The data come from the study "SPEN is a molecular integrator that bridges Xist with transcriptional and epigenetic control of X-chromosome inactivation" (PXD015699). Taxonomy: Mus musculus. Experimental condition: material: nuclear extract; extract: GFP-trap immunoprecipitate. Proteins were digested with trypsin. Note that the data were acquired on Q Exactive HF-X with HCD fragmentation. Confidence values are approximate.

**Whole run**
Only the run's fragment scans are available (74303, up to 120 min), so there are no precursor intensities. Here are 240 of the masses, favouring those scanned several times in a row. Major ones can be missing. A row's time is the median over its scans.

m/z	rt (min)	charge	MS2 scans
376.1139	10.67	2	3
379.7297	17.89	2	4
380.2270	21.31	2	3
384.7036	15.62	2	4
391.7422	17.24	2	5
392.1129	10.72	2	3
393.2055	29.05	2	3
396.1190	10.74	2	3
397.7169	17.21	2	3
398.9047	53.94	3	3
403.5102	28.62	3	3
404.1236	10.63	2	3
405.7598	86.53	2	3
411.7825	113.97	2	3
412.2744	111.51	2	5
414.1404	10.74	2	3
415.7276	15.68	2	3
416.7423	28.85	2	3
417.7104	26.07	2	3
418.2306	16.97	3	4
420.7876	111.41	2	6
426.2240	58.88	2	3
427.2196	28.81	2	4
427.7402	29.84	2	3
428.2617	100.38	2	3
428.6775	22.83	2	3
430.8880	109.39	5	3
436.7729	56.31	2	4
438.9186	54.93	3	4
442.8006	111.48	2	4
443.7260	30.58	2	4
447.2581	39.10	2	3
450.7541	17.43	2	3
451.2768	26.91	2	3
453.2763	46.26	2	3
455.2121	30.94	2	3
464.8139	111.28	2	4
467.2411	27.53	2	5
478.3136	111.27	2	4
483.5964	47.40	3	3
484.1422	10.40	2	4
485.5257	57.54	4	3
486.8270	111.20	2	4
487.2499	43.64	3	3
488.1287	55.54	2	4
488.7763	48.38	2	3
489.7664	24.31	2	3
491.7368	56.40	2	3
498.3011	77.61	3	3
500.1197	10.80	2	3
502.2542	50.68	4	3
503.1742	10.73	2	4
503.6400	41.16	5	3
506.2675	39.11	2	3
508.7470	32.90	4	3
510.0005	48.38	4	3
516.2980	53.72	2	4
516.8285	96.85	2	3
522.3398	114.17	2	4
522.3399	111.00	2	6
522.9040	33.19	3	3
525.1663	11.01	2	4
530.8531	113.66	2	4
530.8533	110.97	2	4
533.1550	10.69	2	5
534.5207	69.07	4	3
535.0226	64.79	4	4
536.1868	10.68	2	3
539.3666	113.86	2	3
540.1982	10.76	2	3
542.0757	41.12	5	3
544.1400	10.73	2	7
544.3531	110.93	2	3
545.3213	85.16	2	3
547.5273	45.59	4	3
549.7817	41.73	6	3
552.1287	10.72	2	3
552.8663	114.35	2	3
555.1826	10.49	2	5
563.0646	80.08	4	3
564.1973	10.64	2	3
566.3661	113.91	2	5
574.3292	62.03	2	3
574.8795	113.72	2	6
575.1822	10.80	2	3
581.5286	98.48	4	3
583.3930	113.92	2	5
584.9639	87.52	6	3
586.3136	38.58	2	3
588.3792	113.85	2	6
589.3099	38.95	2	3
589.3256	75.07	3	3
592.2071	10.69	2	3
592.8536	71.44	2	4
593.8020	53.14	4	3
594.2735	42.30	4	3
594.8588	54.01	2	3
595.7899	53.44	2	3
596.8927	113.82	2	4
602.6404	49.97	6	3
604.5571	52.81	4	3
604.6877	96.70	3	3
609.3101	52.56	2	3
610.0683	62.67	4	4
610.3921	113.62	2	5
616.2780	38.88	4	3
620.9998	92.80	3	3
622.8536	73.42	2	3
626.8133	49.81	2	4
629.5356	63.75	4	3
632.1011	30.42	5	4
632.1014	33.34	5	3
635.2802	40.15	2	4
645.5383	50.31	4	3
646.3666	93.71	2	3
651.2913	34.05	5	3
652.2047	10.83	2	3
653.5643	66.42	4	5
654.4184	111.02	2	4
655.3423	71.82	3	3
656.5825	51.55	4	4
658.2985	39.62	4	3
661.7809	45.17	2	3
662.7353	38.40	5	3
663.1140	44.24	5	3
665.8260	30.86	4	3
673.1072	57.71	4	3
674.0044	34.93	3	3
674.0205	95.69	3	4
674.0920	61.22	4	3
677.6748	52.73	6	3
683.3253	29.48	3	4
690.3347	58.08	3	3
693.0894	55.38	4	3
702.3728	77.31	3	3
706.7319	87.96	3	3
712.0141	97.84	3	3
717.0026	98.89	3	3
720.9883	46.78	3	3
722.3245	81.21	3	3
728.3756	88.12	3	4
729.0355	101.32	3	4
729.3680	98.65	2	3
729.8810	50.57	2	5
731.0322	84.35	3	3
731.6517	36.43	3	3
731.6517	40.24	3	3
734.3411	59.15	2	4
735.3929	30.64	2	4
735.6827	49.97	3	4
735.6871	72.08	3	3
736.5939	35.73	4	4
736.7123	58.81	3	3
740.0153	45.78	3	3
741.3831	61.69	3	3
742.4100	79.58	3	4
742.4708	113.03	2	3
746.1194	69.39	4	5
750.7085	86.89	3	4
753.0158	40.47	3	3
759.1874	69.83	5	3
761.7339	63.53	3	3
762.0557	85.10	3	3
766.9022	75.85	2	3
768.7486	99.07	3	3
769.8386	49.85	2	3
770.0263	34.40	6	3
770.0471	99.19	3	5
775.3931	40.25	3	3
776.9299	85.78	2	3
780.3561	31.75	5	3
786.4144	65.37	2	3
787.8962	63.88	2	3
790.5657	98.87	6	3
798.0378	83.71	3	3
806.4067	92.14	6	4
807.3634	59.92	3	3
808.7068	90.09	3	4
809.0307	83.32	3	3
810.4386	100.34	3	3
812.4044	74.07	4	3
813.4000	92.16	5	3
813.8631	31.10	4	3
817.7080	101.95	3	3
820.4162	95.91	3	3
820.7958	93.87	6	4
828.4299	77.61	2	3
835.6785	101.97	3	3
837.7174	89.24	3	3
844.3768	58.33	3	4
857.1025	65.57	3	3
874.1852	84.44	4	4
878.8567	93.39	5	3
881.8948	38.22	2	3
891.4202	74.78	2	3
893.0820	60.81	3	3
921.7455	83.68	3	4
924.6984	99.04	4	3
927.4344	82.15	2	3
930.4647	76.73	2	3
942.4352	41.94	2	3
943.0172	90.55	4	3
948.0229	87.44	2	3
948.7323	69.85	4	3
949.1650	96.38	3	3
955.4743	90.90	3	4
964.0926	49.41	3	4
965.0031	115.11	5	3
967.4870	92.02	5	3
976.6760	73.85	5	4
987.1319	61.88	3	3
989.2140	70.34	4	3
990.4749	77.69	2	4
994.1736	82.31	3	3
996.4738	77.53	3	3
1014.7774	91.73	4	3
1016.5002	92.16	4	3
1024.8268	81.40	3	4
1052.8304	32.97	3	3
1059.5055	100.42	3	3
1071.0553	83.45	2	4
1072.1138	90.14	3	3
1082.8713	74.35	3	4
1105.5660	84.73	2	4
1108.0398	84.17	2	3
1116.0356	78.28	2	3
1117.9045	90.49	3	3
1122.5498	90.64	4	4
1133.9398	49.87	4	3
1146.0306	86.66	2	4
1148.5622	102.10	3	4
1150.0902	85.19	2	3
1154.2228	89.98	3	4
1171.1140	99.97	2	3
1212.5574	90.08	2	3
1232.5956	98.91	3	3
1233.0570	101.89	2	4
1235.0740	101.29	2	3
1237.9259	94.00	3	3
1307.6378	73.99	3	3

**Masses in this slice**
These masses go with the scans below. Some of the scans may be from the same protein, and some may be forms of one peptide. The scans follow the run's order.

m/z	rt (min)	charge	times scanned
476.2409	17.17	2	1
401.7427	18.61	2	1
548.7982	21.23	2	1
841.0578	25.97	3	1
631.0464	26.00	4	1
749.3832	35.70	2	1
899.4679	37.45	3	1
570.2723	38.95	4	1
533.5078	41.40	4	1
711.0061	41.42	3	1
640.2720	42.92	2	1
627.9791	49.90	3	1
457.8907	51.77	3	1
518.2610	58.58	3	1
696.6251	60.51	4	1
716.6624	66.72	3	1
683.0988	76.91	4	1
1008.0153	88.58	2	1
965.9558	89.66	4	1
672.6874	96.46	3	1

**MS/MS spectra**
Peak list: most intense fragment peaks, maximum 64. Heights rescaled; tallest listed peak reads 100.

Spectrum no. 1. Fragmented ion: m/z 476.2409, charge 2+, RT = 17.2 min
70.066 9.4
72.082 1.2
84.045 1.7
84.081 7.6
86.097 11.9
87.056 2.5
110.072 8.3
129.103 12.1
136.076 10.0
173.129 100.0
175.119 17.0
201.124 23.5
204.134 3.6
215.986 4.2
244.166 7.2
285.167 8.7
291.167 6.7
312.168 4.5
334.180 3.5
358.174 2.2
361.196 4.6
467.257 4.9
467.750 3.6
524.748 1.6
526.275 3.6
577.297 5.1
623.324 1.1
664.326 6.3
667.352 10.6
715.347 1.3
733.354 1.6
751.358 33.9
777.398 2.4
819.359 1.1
Ion assignments: imm. K-17 at 84.08; imm. L/I at 86.10; imm. N at 87.06; y1-18 at 129.10; a2 at 173.13; b2 at 201.12; y2 at 204.13; y3 at 291.17; y6 at 577.30; y7 at 664.33; y8-18 at 733.35; y8 at 751.36
Best hit: SLSSTNASGK
Assignment confidence: near certain, 99%
Likely interfering peptide: AGRPSGPPGR (2+, m/z 476.26): y1 at 175.12; b3 at 285.17; b6 at 526.28; b7 at 623.32; y7 at 667.35; b9 at 777.40

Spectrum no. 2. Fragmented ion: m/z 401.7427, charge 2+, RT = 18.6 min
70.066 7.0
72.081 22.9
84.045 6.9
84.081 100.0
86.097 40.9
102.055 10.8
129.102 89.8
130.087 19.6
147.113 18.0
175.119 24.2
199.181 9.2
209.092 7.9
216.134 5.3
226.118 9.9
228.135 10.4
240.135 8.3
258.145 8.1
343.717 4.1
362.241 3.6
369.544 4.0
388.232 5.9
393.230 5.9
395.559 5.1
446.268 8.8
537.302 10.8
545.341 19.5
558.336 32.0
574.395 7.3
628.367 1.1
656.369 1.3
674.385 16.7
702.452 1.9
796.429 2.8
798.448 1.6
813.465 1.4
Ion assignments: imm. V at 72.08; imm. E-18 at 84.05; imm. K-17 at 84.08; imm. L/I at 86.10; imm. E at 102.06; y1 at 175.12; b2-18 at 240.14; b2 at 258.15; parent-17(2+) at 393.23; y4 at 446.27; y5 at 545.34; b6 at 628.37; y6-18 at 656.37; y6 at 674.39
Best hit: KEVASIR
Assignment confidence: near certain, 98%

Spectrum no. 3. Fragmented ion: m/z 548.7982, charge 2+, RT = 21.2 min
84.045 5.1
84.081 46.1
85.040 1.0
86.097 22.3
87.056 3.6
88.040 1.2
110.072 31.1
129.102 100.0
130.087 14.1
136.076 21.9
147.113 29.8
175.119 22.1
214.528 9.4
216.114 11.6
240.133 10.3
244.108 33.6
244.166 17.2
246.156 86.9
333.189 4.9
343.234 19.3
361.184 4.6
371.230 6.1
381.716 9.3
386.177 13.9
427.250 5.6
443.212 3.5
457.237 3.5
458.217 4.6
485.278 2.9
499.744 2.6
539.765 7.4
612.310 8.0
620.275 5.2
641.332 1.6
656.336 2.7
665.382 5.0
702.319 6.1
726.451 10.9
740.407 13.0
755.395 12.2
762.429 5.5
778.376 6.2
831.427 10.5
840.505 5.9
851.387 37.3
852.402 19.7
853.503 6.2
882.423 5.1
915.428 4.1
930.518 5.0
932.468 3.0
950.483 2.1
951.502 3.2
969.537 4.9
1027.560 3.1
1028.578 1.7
Ion assignments: imm. E-18 at 84.05; imm. K-17 at 84.08; imm. L/I at 86.10; imm. H at 110.07; y1-18 at 129.10; y1-17 at 130.09; y1 at 147.11; a2 at 216.11; b2 at 244.11; internal IKE at 371.23; y7(2+) at 427.25; y5 at 612.31; y6 at 740.41; b8-18 at 932.47; b8 at 950.48
Best hit: GWIKEQAHK
Assignment confidence: near certain, 99%

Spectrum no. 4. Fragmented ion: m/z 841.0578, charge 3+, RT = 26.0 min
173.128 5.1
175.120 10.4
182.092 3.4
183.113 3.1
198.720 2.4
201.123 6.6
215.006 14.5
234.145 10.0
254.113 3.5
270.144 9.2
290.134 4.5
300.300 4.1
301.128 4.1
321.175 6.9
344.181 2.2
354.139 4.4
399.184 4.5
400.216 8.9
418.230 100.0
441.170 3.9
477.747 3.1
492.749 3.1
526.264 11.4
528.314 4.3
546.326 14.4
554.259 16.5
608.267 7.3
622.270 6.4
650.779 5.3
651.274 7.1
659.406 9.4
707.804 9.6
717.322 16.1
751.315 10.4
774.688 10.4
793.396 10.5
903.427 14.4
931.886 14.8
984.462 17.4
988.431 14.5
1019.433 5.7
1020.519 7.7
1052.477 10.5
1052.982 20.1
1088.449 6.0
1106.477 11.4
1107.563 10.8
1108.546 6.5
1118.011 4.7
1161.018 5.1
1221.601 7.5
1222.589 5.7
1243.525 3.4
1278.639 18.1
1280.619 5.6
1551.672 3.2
Ion assignments: a2 at 173.13; b2-18 at 183.11; b2 at 201.12; y2 at 234.15; b3-18 at 270.14; internal HY at 301.13; y3 at 321.18; internal TEL at 344.18; internal SEH at 354.14; b4-18 at 399.18; y4-18 at 400.22; y4 at 418.23; internal SSEH at 441.17; a5 at 526.26; y5-18 at 528.31; y5 at 546.33; b5 at 554.26; b11(2+) at 622.27; b12(2+) at 650.78; y6 at 659.41; b13(2+) at 707.80; b6 at 717.32; b14(2+) at 751.32; b17(2+) at 931.89; y18(2+) at 984.46; b18(2+) at 988.43; b9 at 1019.43; y9 at 1020.52; b19(2+) at 1052.48; y19(2+) at 1052.98; b10-18 at 1088.45; b10 at 1106.48; y10 at 1107.56; y21(2+) at 1161.02; y11 at 1221.60; b11 at 1243.53; y12 at 1278.64
Best hit: LSSEHYSSQSHGNSMTELKPSSK
Assignment confidence: near certain, 99%

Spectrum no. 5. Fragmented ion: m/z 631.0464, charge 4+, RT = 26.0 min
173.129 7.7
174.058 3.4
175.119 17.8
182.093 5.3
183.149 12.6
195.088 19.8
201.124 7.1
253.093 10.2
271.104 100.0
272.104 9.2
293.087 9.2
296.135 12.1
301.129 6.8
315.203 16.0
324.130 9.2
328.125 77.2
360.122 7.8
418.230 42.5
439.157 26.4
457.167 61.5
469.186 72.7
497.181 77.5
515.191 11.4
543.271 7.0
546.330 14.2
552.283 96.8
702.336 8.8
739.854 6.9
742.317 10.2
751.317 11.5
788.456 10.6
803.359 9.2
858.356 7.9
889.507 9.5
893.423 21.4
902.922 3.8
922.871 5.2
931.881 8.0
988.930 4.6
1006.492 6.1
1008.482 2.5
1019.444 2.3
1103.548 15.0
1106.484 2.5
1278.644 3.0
The same neutral mass as scan 4, at another charge and at about the same time. Recurring here: scan 4's b2, b9, b10, b14(2+), b17(2+), y4, y5 and y12.
Ion assignments: a2 at 173.13; b2 at 201.12; y4 at 418.23; y5 at 546.33; y19(3+) at 702.34; b14-18(2+) at 742.32; b14(2+) at 751.32; y7 at 788.46; y22(3+) at 803.36; b16-18(2+) at 858.36; y8 at 889.51; y17(2+) at 902.92; b17-18(2+) at 922.87; b17(2+) at 931.88; b9 at 1019.44; b10 at 1106.48; y12 at 1278.64
Best hit: LSSEHYSSQSHGNSMTELKPSSK
Assignment confidence: near certain, 99%

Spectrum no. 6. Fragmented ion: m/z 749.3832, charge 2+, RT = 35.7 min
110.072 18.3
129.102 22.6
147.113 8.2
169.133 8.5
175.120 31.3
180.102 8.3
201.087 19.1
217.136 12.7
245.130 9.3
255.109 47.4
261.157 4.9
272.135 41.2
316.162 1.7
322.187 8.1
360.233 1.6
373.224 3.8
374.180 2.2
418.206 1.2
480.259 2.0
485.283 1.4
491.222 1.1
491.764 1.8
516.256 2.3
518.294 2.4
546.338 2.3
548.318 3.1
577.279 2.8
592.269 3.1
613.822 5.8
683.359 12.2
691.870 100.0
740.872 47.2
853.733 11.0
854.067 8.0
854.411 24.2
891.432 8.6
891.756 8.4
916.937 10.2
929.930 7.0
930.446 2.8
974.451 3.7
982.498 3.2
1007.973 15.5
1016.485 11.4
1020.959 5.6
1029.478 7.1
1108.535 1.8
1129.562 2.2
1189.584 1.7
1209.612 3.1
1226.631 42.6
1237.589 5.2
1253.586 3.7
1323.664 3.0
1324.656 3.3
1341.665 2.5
Ion assignments: y1 at 175.12; internal PF at 245.13; b2-17 at 255.11; b2 at 272.14; y3-17 at 316.16; internal PFK at 373.22; y4 at 480.26; y8(2+) at 491.76; b4 at 516.26; y5-17 at 577.28; y10(2+) at 613.82; y11-17(2+) at 683.36; y11(2+) at 691.87; parent-17(2+) at 740.87; y7 at 854.41; y8 at 982.50; y9 at 1129.56; y10-17 at 1209.61; y10 at 1226.63; b11 at 1323.66; b11 iso1 at 1324.66
Best hit: DRPFKPYNFSAR
Assignment confidence: near certain, 99%

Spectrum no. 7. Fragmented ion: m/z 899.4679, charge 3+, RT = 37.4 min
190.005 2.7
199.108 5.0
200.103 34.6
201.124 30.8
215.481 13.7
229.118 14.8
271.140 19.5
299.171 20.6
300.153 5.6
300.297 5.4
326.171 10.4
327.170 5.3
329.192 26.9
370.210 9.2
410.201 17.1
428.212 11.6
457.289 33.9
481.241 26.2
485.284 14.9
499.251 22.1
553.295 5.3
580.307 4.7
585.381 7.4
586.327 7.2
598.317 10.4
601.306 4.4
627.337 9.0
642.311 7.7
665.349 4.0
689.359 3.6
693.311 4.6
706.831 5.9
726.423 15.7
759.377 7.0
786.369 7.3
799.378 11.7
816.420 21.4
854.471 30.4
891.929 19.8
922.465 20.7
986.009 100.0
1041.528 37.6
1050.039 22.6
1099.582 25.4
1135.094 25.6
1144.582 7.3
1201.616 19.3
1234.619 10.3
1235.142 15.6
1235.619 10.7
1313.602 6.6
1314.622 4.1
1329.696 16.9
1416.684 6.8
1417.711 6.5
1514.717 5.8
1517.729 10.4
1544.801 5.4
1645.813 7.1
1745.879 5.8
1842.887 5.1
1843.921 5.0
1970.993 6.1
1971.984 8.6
Ion assignments: internal AQ at 200.10; a2 at 201.12; b2 at 229.12; internal AQA at 271.14; internal VAQ at 299.17; b3 at 300.15; internal PEV at 326.17; internal VAQA at 370.21; b4-18 at 410.20; b4 at 428.21; y4 at 457.29; b5-18 at 481.24; b5 at 499.25; b6-18 at 580.31; y5 at 585.38; y10(2+) at 586.33; b6 at 598.32; internal PEVTSQ at 642.31; y12(2+) at 665.35; y18(2+) at 986.01; y19-17(2+) at 1041.53; y19(2+) at 1050.04; y20(2+) at 1099.58; y21(2+) at 1135.09; y23(2+) at 1234.62; y12 at 1329.70; y14 at 1544.80; y18 at 1970.99; y18 iso1 at 1971.98
Best hit: EVAQAVQPEVTSQGTNITEEKPGRK
Assignment confidence: very likely, 90%

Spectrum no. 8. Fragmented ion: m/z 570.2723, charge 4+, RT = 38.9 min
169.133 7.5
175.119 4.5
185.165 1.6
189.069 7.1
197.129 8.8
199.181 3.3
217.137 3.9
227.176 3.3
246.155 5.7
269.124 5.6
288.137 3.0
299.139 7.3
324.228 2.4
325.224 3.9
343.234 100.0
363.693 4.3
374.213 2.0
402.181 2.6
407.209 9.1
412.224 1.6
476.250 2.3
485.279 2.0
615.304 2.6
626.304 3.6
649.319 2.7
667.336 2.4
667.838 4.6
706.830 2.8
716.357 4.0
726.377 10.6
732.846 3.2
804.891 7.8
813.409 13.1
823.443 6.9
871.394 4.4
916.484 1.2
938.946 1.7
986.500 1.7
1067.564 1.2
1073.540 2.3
Ion assignments: b2 at 189.07; internal NPG at 269.12; b3 at 288.14; y6(2+) at 363.69; b4 at 402.18; y7(2+) at 412.22; y4 at 476.25; y17(3+) at 626.30; y11(2+) at 649.32; y12(2+) at 706.83; y20(3+) at 716.36; y6 at 726.38; y14(2+) at 804.89; y7 at 823.44; y17(2+) at 938.95; y8 at 986.50; y9 at 1073.54
Best hit: MGVNPGNPVDSHSYPHIQNSK
Assignment confidence: near certain, 99%

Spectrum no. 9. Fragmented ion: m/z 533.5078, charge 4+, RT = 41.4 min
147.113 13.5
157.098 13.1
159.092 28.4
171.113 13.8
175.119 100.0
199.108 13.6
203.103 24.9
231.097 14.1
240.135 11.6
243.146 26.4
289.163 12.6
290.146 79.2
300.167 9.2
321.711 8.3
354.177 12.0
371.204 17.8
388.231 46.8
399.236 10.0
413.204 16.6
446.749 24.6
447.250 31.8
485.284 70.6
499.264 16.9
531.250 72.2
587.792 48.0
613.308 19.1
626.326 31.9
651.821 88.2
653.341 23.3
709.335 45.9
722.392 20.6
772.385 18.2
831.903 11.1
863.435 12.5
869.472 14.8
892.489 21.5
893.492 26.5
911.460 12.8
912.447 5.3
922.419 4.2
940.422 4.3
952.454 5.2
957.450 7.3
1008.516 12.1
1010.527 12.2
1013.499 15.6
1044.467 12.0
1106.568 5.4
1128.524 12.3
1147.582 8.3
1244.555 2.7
Ion assignments: imm. W at 159.09; y1 at 175.12; y2 at 290.15; b3 at 300.17; b4-17 at 354.18; b4 at 371.20; b5 at 499.26; y7(2+) at 531.25; y8(2+) at 587.79; b6 at 613.31; y10(2+) at 651.82; y11(2+) at 709.34; b10-17 at 940.42; y7-17 at 1044.47
Best hit: KGNAQNTDGAIWQWRDDR
Assignment confidence: near certain, 99%

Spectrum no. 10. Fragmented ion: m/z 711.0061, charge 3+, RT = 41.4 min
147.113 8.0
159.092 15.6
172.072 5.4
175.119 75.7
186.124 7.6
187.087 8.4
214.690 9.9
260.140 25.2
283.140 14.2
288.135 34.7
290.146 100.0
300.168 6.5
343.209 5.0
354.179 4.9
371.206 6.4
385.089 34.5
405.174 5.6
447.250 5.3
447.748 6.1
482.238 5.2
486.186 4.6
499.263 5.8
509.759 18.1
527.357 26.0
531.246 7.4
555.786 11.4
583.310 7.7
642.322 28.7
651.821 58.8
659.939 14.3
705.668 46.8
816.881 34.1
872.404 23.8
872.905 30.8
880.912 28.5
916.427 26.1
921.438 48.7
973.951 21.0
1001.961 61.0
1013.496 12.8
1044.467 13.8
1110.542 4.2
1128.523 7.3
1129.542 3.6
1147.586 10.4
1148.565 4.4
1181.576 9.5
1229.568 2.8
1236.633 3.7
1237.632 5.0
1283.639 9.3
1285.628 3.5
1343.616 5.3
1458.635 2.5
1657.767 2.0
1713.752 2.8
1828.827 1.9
The same neutral mass as scan 9, at another charge and at about the same time. The peaks in common include that scan's b3, b4, b5, y1, y2, y7(2+) and y10(2+).
Ion assignments: imm. W at 159.09; internal GN at 172.07; y1 at 175.12; b2 at 186.12; b3-17 at 283.14; y2 at 290.15; b3 at 300.17; a4 at 343.21; b4-17 at 354.18; b4 at 371.21; y3 at 405.17; b5-17 at 482.24; b5 at 499.26; y7(2+) at 531.25; y10(2+) at 651.82; y13(2+) at 816.88; y14-17(2+) at 872.40; y14-17(2+) iso1 at 872.91; y14(2+) at 880.91; y15(2+) at 916.43; b16(2+) at 921.44; y17(2+) at 1001.96; y7-17 at 1044.47
Best hit: KGNAQNTDGAIWQWRDDR
Assignment confidence: near certain, 99%

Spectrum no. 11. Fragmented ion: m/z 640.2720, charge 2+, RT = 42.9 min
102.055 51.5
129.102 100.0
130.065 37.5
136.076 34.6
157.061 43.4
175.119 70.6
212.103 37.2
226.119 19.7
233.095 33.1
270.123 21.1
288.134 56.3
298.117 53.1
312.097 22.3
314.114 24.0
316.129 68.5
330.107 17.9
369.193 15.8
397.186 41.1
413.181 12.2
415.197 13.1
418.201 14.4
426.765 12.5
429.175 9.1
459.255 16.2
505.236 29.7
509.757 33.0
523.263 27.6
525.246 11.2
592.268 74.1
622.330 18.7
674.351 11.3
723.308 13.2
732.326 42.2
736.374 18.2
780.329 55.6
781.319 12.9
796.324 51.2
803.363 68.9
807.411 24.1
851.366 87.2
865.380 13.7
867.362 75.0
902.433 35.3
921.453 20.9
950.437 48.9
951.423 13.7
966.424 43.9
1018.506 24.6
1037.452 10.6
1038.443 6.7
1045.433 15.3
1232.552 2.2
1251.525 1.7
Ion assignments: no assignments
Best hit: unidentified
A peptide near this m/z would explain some peaks: EMPNANVSNFR (2+, m/z 639.80): y1 at 175.12; y4 at 523.26; y5 at 622.33; y6 at 736.37; y7 at 807.41; y8 at 921.45; y9 at 1018.51

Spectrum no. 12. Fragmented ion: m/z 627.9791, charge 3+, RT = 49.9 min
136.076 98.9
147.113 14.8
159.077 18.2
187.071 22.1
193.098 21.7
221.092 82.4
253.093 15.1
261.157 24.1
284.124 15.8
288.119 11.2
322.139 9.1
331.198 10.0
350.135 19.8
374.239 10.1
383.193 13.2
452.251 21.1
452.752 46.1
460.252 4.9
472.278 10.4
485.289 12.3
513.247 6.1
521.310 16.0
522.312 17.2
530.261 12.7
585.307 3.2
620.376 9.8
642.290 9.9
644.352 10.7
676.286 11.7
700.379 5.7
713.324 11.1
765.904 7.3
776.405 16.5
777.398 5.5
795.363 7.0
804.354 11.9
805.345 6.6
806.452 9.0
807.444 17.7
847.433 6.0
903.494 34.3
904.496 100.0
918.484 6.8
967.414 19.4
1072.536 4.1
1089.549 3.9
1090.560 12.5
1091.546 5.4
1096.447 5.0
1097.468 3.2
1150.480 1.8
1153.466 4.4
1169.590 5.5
Ion assignments: y1 at 147.11; b2 at 253.09; y4 at 472.28; b4 at 513.25; y10(2+) at 585.31; b5 at 642.29; y6 at 700.38; b6 at 713.32; y9 at 1072.54; y10 at 1169.59
Best hit: HDLFEAPEDKDLPVEK
Assignment confidence: very likely, 90%
Likely interfering peptide: YGEPGEVFINK (2+, m/z 626.81): b2 at 221.09; y2 at 261.16; b3 at 350.14; y3 at 374.24; y4 at 521.31; y5 at 620.38; y8 at 903.49

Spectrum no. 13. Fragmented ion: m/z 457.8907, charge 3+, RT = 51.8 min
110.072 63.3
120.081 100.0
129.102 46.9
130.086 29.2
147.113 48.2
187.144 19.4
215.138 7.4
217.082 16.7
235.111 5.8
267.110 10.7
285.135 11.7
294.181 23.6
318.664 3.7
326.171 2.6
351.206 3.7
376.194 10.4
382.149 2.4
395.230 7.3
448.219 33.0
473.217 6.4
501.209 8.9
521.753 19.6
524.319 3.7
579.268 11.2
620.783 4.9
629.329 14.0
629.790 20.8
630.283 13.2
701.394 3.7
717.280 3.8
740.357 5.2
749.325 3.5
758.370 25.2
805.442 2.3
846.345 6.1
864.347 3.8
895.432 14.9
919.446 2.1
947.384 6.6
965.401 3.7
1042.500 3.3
Ion assignments: imm. H at 110.07; imm. F at 120.08; y1-18 at 129.10; y1-17 at 130.09; y1 at 147.11; a2 at 187.14; b2 at 215.14; internal TD at 217.08; internal HE at 267.11; internal FH at 285.14; y2 at 294.18; y3 at 395.23; y7(2+) at 448.22; internal TDFH at 501.21; y8(2+) at 521.75; y9(2+) at 579.27; y10-18(2+) at 620.78; y5 at 629.33; y10(2+) at 629.79; y6-18 at 740.36; y6 at 758.37; y7 at 895.43; y8 at 1042.50
Best hit: ITDFHESFTFK
Assignment confidence: near certain, 99%

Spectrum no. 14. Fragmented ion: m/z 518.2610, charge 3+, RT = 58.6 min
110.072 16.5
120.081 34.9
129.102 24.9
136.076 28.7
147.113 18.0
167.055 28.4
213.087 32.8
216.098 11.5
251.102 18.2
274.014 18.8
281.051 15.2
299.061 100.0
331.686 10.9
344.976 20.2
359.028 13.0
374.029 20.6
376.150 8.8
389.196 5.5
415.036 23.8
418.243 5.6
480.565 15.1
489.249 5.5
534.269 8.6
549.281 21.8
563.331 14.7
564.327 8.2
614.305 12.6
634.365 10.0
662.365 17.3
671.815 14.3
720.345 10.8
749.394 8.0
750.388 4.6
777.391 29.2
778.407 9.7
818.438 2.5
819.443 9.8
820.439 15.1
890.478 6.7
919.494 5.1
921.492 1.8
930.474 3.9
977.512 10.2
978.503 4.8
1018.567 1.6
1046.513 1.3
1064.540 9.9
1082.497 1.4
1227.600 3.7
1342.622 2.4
Ion assignments: y1-18 at 129.10; imm. Y at 136.08; y1 at 147.11; y5(2+) at 331.69; internal PDY at 376.15; y6(2+) at 389.20; y3 at 418.24; y12(3+) at 480.57; y4 at 549.28; y10(2+) at 614.31; y5 at 662.37; y11(2+) at 671.82; y12(2+) at 720.35; y6 at 777.39; y7 at 890.48; y8 at 977.51; y9 at 1064.54; y10 at 1227.60; y11 at 1342.62
Best hit: LPDYSSIDIMRDK
Assignment confidence: near certain, 99%

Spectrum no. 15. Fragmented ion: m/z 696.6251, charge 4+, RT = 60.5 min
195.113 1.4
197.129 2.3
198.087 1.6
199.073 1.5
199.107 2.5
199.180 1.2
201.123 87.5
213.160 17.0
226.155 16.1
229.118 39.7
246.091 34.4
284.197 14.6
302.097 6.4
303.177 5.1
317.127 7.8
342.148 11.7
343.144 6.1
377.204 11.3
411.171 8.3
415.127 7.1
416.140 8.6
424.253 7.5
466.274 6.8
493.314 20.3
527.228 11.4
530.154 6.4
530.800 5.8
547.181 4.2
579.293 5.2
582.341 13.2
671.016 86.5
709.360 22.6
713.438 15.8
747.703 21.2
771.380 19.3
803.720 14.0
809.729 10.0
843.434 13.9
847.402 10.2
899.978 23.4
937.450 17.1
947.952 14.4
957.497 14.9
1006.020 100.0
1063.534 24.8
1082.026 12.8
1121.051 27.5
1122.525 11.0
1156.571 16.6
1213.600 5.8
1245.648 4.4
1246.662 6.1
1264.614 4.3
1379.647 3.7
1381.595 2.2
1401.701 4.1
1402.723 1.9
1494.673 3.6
Ion assignments: b2 at 213.16; b3 at 284.20; y2 at 303.18; y4 at 579.29; y7 at 937.45; y16(2+) at 947.95; y9 at 1122.53; y11 at 1379.65; y12 at 1494.67
Best hit: LVAIPKPAVPTTTDEKANPNFFEQR
Assignment confidence: very likely, 90%

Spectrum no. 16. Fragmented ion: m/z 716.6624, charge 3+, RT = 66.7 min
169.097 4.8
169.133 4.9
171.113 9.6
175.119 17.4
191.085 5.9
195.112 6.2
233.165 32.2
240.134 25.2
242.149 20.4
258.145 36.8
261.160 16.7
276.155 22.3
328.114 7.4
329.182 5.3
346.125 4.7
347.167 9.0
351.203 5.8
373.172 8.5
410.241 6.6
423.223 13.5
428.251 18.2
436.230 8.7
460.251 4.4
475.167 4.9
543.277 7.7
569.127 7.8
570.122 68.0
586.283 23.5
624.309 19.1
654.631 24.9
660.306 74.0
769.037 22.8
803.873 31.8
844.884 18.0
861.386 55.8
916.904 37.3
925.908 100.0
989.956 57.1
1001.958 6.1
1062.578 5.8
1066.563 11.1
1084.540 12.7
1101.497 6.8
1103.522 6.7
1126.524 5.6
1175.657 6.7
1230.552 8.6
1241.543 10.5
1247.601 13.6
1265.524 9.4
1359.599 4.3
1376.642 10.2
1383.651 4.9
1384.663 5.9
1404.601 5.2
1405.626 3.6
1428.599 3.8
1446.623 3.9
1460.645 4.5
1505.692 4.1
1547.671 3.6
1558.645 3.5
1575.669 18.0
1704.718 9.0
Ion assignments: y1 at 175.12; b2 at 242.15; b3 at 329.18; y3 at 347.17; y4 at 460.25; y9 at 1126.52; y10 at 1241.54; b11-17 at 1265.52; y11 at 1404.60; y13-17 at 1558.65; y13 at 1575.67
Best hit: IQSMLGNYDEMKDYIGDR
Assignment confidence: very likely, 90%

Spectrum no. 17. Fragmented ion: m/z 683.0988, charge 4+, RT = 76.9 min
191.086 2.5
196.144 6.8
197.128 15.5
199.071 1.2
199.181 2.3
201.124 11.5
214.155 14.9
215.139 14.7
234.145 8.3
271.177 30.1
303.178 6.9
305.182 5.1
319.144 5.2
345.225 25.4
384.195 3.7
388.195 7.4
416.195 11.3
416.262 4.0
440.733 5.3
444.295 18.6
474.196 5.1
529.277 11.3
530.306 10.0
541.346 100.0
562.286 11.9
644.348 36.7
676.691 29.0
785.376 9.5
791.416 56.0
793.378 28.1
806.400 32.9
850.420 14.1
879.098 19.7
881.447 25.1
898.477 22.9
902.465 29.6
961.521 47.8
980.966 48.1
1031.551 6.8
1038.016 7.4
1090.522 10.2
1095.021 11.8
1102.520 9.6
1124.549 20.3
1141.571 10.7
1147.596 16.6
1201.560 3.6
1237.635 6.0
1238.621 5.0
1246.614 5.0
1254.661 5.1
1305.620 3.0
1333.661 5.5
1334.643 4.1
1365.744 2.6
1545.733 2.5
Ion assignments: y5(2+) at 271.18; y3 at 345.23; y4 at 444.30; y5 at 541.35; b13(2+) at 793.38; b16(2+) at 980.97; y9 at 1031.55; b18(2+) at 1095.02; y20-17(2+) at 1141.57; b11 at 1333.66
Best hit: WMLRQETSLTSHDLFDIDPVVAR
Assignment confidence: very likely, 90%
Likely interfering peptide: QIGNRDTLWGLFNNLQR (3+, m/z 682.36): y2 at 303.18; y3 at 416.26; y4 at 530.31; y5 at 644.35; y6 at 791.42; b8 at 898.48; y8 at 961.52; y9 at 1147.60; b11 at 1254.66

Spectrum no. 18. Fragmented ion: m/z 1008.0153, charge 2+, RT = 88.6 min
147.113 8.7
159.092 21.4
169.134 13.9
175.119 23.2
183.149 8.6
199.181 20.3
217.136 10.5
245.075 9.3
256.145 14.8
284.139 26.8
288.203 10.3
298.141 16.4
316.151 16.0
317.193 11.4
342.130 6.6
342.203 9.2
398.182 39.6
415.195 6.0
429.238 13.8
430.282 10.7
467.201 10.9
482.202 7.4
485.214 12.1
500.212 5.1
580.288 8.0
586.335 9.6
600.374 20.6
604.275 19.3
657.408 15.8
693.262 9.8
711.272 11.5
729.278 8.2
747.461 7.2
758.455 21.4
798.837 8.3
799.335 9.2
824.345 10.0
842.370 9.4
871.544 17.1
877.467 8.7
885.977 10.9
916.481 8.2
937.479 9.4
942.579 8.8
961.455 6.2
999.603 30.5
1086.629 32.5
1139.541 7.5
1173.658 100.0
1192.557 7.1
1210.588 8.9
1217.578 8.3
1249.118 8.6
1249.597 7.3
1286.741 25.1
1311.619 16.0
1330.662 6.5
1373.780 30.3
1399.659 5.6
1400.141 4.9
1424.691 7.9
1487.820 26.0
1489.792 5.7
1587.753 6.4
Ion assignments: imm. W at 159.09; y1 at 175.12; b2 at 245.08; internal PW-28 at 256.15; internal PW at 284.14; y3 at 317.19; b3 at 342.13; internal PWN at 398.18; y4 at 430.28; internal PWNS at 485.21; y6 at 600.37; y7 at 657.41; b6-18 at 711.27; b6 at 729.28; y8 at 758.46; b7-18 at 824.35; b7 at 842.37; y9 at 871.54; y18-17(2+) at 877.47; y18(2+) at 885.98; y10 at 942.58; y11 at 999.60; y12 at 1086.63; y13 at 1173.66; y14 at 1286.74; y15 at 1373.78; y16 at 1487.82
Best hit: EDPWNSISSGALTGAVLAAR
Assignment confidence: near certain, 99%

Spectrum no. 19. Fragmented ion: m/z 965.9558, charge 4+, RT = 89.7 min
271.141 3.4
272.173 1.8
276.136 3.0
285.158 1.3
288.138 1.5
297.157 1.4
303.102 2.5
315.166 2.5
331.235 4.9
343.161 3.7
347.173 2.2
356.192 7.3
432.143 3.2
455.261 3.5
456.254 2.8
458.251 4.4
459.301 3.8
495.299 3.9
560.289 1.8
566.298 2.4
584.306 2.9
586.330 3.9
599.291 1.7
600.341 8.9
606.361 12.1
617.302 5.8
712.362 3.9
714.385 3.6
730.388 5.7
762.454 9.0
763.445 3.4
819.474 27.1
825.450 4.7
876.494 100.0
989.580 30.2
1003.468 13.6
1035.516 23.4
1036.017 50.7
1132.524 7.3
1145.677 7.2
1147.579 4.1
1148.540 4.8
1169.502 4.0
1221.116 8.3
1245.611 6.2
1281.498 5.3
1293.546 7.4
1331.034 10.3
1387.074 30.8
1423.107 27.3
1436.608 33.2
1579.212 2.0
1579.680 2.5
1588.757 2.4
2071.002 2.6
Ion assignments: internal GGGV at 271.14; internal FQ at 276.14; internal IGGG at 285.16; b2 at 303.10; y3 at 331.24; internal FQA at 347.17; b3 at 432.14; y4 at 459.30; y10(2+) at 495.30; y5 at 606.36; y7 at 762.45; y8 at 819.47; y9 at 876.49; y10 at 989.58; y12 at 1145.68; b24(2+) at 1387.07; b25(2+) at 1436.61
Best hit: (ac)-MEEYAREPCPWRIVDDCGGAFTM(ox)GVIGGGVFQAIK
Assignment confidence: very likely, 90%
Likely interfering peptide: LQNVEQLPPDEIKELCQSVMPAGIDK (3+, m/z 965.49): b3 at 356.19; b4 at 455.26; b5 at 584.31; y6 at 600.34; b6 at 712.36; b7 at 825.45; y11 at 1148.54

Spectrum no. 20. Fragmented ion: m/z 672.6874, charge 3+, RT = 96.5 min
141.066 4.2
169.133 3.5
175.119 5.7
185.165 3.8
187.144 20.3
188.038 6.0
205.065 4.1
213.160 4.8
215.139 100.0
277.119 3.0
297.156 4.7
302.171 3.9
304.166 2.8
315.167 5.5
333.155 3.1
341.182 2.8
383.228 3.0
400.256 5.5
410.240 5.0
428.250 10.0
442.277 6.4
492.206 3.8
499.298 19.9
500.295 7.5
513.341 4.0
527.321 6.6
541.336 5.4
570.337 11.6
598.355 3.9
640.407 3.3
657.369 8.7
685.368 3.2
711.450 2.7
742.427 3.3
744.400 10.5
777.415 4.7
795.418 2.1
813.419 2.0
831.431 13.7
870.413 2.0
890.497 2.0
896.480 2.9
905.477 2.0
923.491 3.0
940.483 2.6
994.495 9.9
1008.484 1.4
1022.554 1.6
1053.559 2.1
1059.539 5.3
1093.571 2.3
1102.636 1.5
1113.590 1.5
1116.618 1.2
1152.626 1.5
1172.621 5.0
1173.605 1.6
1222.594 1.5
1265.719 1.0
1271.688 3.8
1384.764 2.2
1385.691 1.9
Ion assignments: y1 at 175.12; internal VL-28 at 185.17; a2 at 187.14; internal VL at 213.16; b2 at 215.14; internal AGPA at 297.16; internal FGV at 304.17; y4 at 442.28; y5 at 499.30; y6 at 570.34; y7 at 657.37; y8 at 744.40; y9-18 at 813.42; y9 at 831.43; b8-18 at 905.48; b8 at 923.49; y10 at 994.50; b9 at 1022.55; y11 at 1093.57; y12 at 1222.59
Best hit: TLFGVLYEVYSSSAGPAVR
Assignment confidence: near certain, 99%

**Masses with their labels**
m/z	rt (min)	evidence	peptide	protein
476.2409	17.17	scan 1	SLSSTNASGK	Bcor
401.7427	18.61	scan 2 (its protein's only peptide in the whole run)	KEVASIR	L1td1 (rests on one peptide)
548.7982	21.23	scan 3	GWIKEQAHK	Trip12
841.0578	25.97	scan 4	LSSEHYSSQSHGNSMTELKPSSK	Aff4
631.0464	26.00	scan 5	LSSEHYSSQSHGNSMTELKPSSK	Aff4
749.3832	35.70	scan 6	DRPFKPYNFSAR	Farsa
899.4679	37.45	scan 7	EVAQAVQPEVTSQGTNITEEKPGRK	Bcor
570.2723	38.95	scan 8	MGVNPGNPVDSHSYPHIQNSK	Bcor
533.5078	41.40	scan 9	KGNAQNTDGAIWQWRDDR	Trip12
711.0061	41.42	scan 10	KGNAQNTDGAIWQWRDDR	Trip12
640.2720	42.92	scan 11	unknown	-
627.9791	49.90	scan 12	HDLFEAPEDKDLPVEK	Bcor
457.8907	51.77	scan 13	ITDFHESFTFK	Bcor
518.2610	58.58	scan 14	LPDYSSIDIMRDK	Trip12
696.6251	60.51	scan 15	LVAIPKPAVPTTTDEKANPNFFEQR	Aff4
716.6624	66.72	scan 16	IQSMLGNYDEMKDYIGDR	Aff4
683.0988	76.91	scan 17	WMLRQETSLTSHDLFDIDPVVAR	Trip12
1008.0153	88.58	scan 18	EDPWNSISSGALTGAVLAAR	Timm17b
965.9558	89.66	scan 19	(ac)-MEEYAREPCPWRIVDDCGGAFTM(ox)GVIGGGVFQAIK	Timm17b
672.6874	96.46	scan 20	TLFGVLYEVYSSSAGPAVR	Trip12

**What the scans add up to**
- Scans 1, 7, 8, 12 and 13: 5 peptides of BCL-6 corepressor (Bcor, Q8CGN4). These scans cover residues 291-311, 863-873, 1093-1108, 1239-1263 and 1298-1307 of its 1759 residues.
- Scans 3, 9, 10, 14, 17 and 20: 5 peptides of E3 ubiquitin-protein ligase TRIP12 (Trip12, G5E870). These scans cover residues 758-775, 870-888, 1124-1132, 1758-1780 and 1998-2010 of its 2025 residues.
- Scans 4, 5, 15 and 16: 3 peptides of AF4/FMR2 family member 4 (Aff4, Q9ESC8). These scans cover residues 52-69, 74-98 and 265-287 of its 1160 residues.
- Scans 18 and 19: 2 peptides of Mitochondrial import inner membrane translocase subunit Tim17-B (Timm17b, Q9Z0V7). These scans cover residues 1-35 and 87-106 of its 172 residues.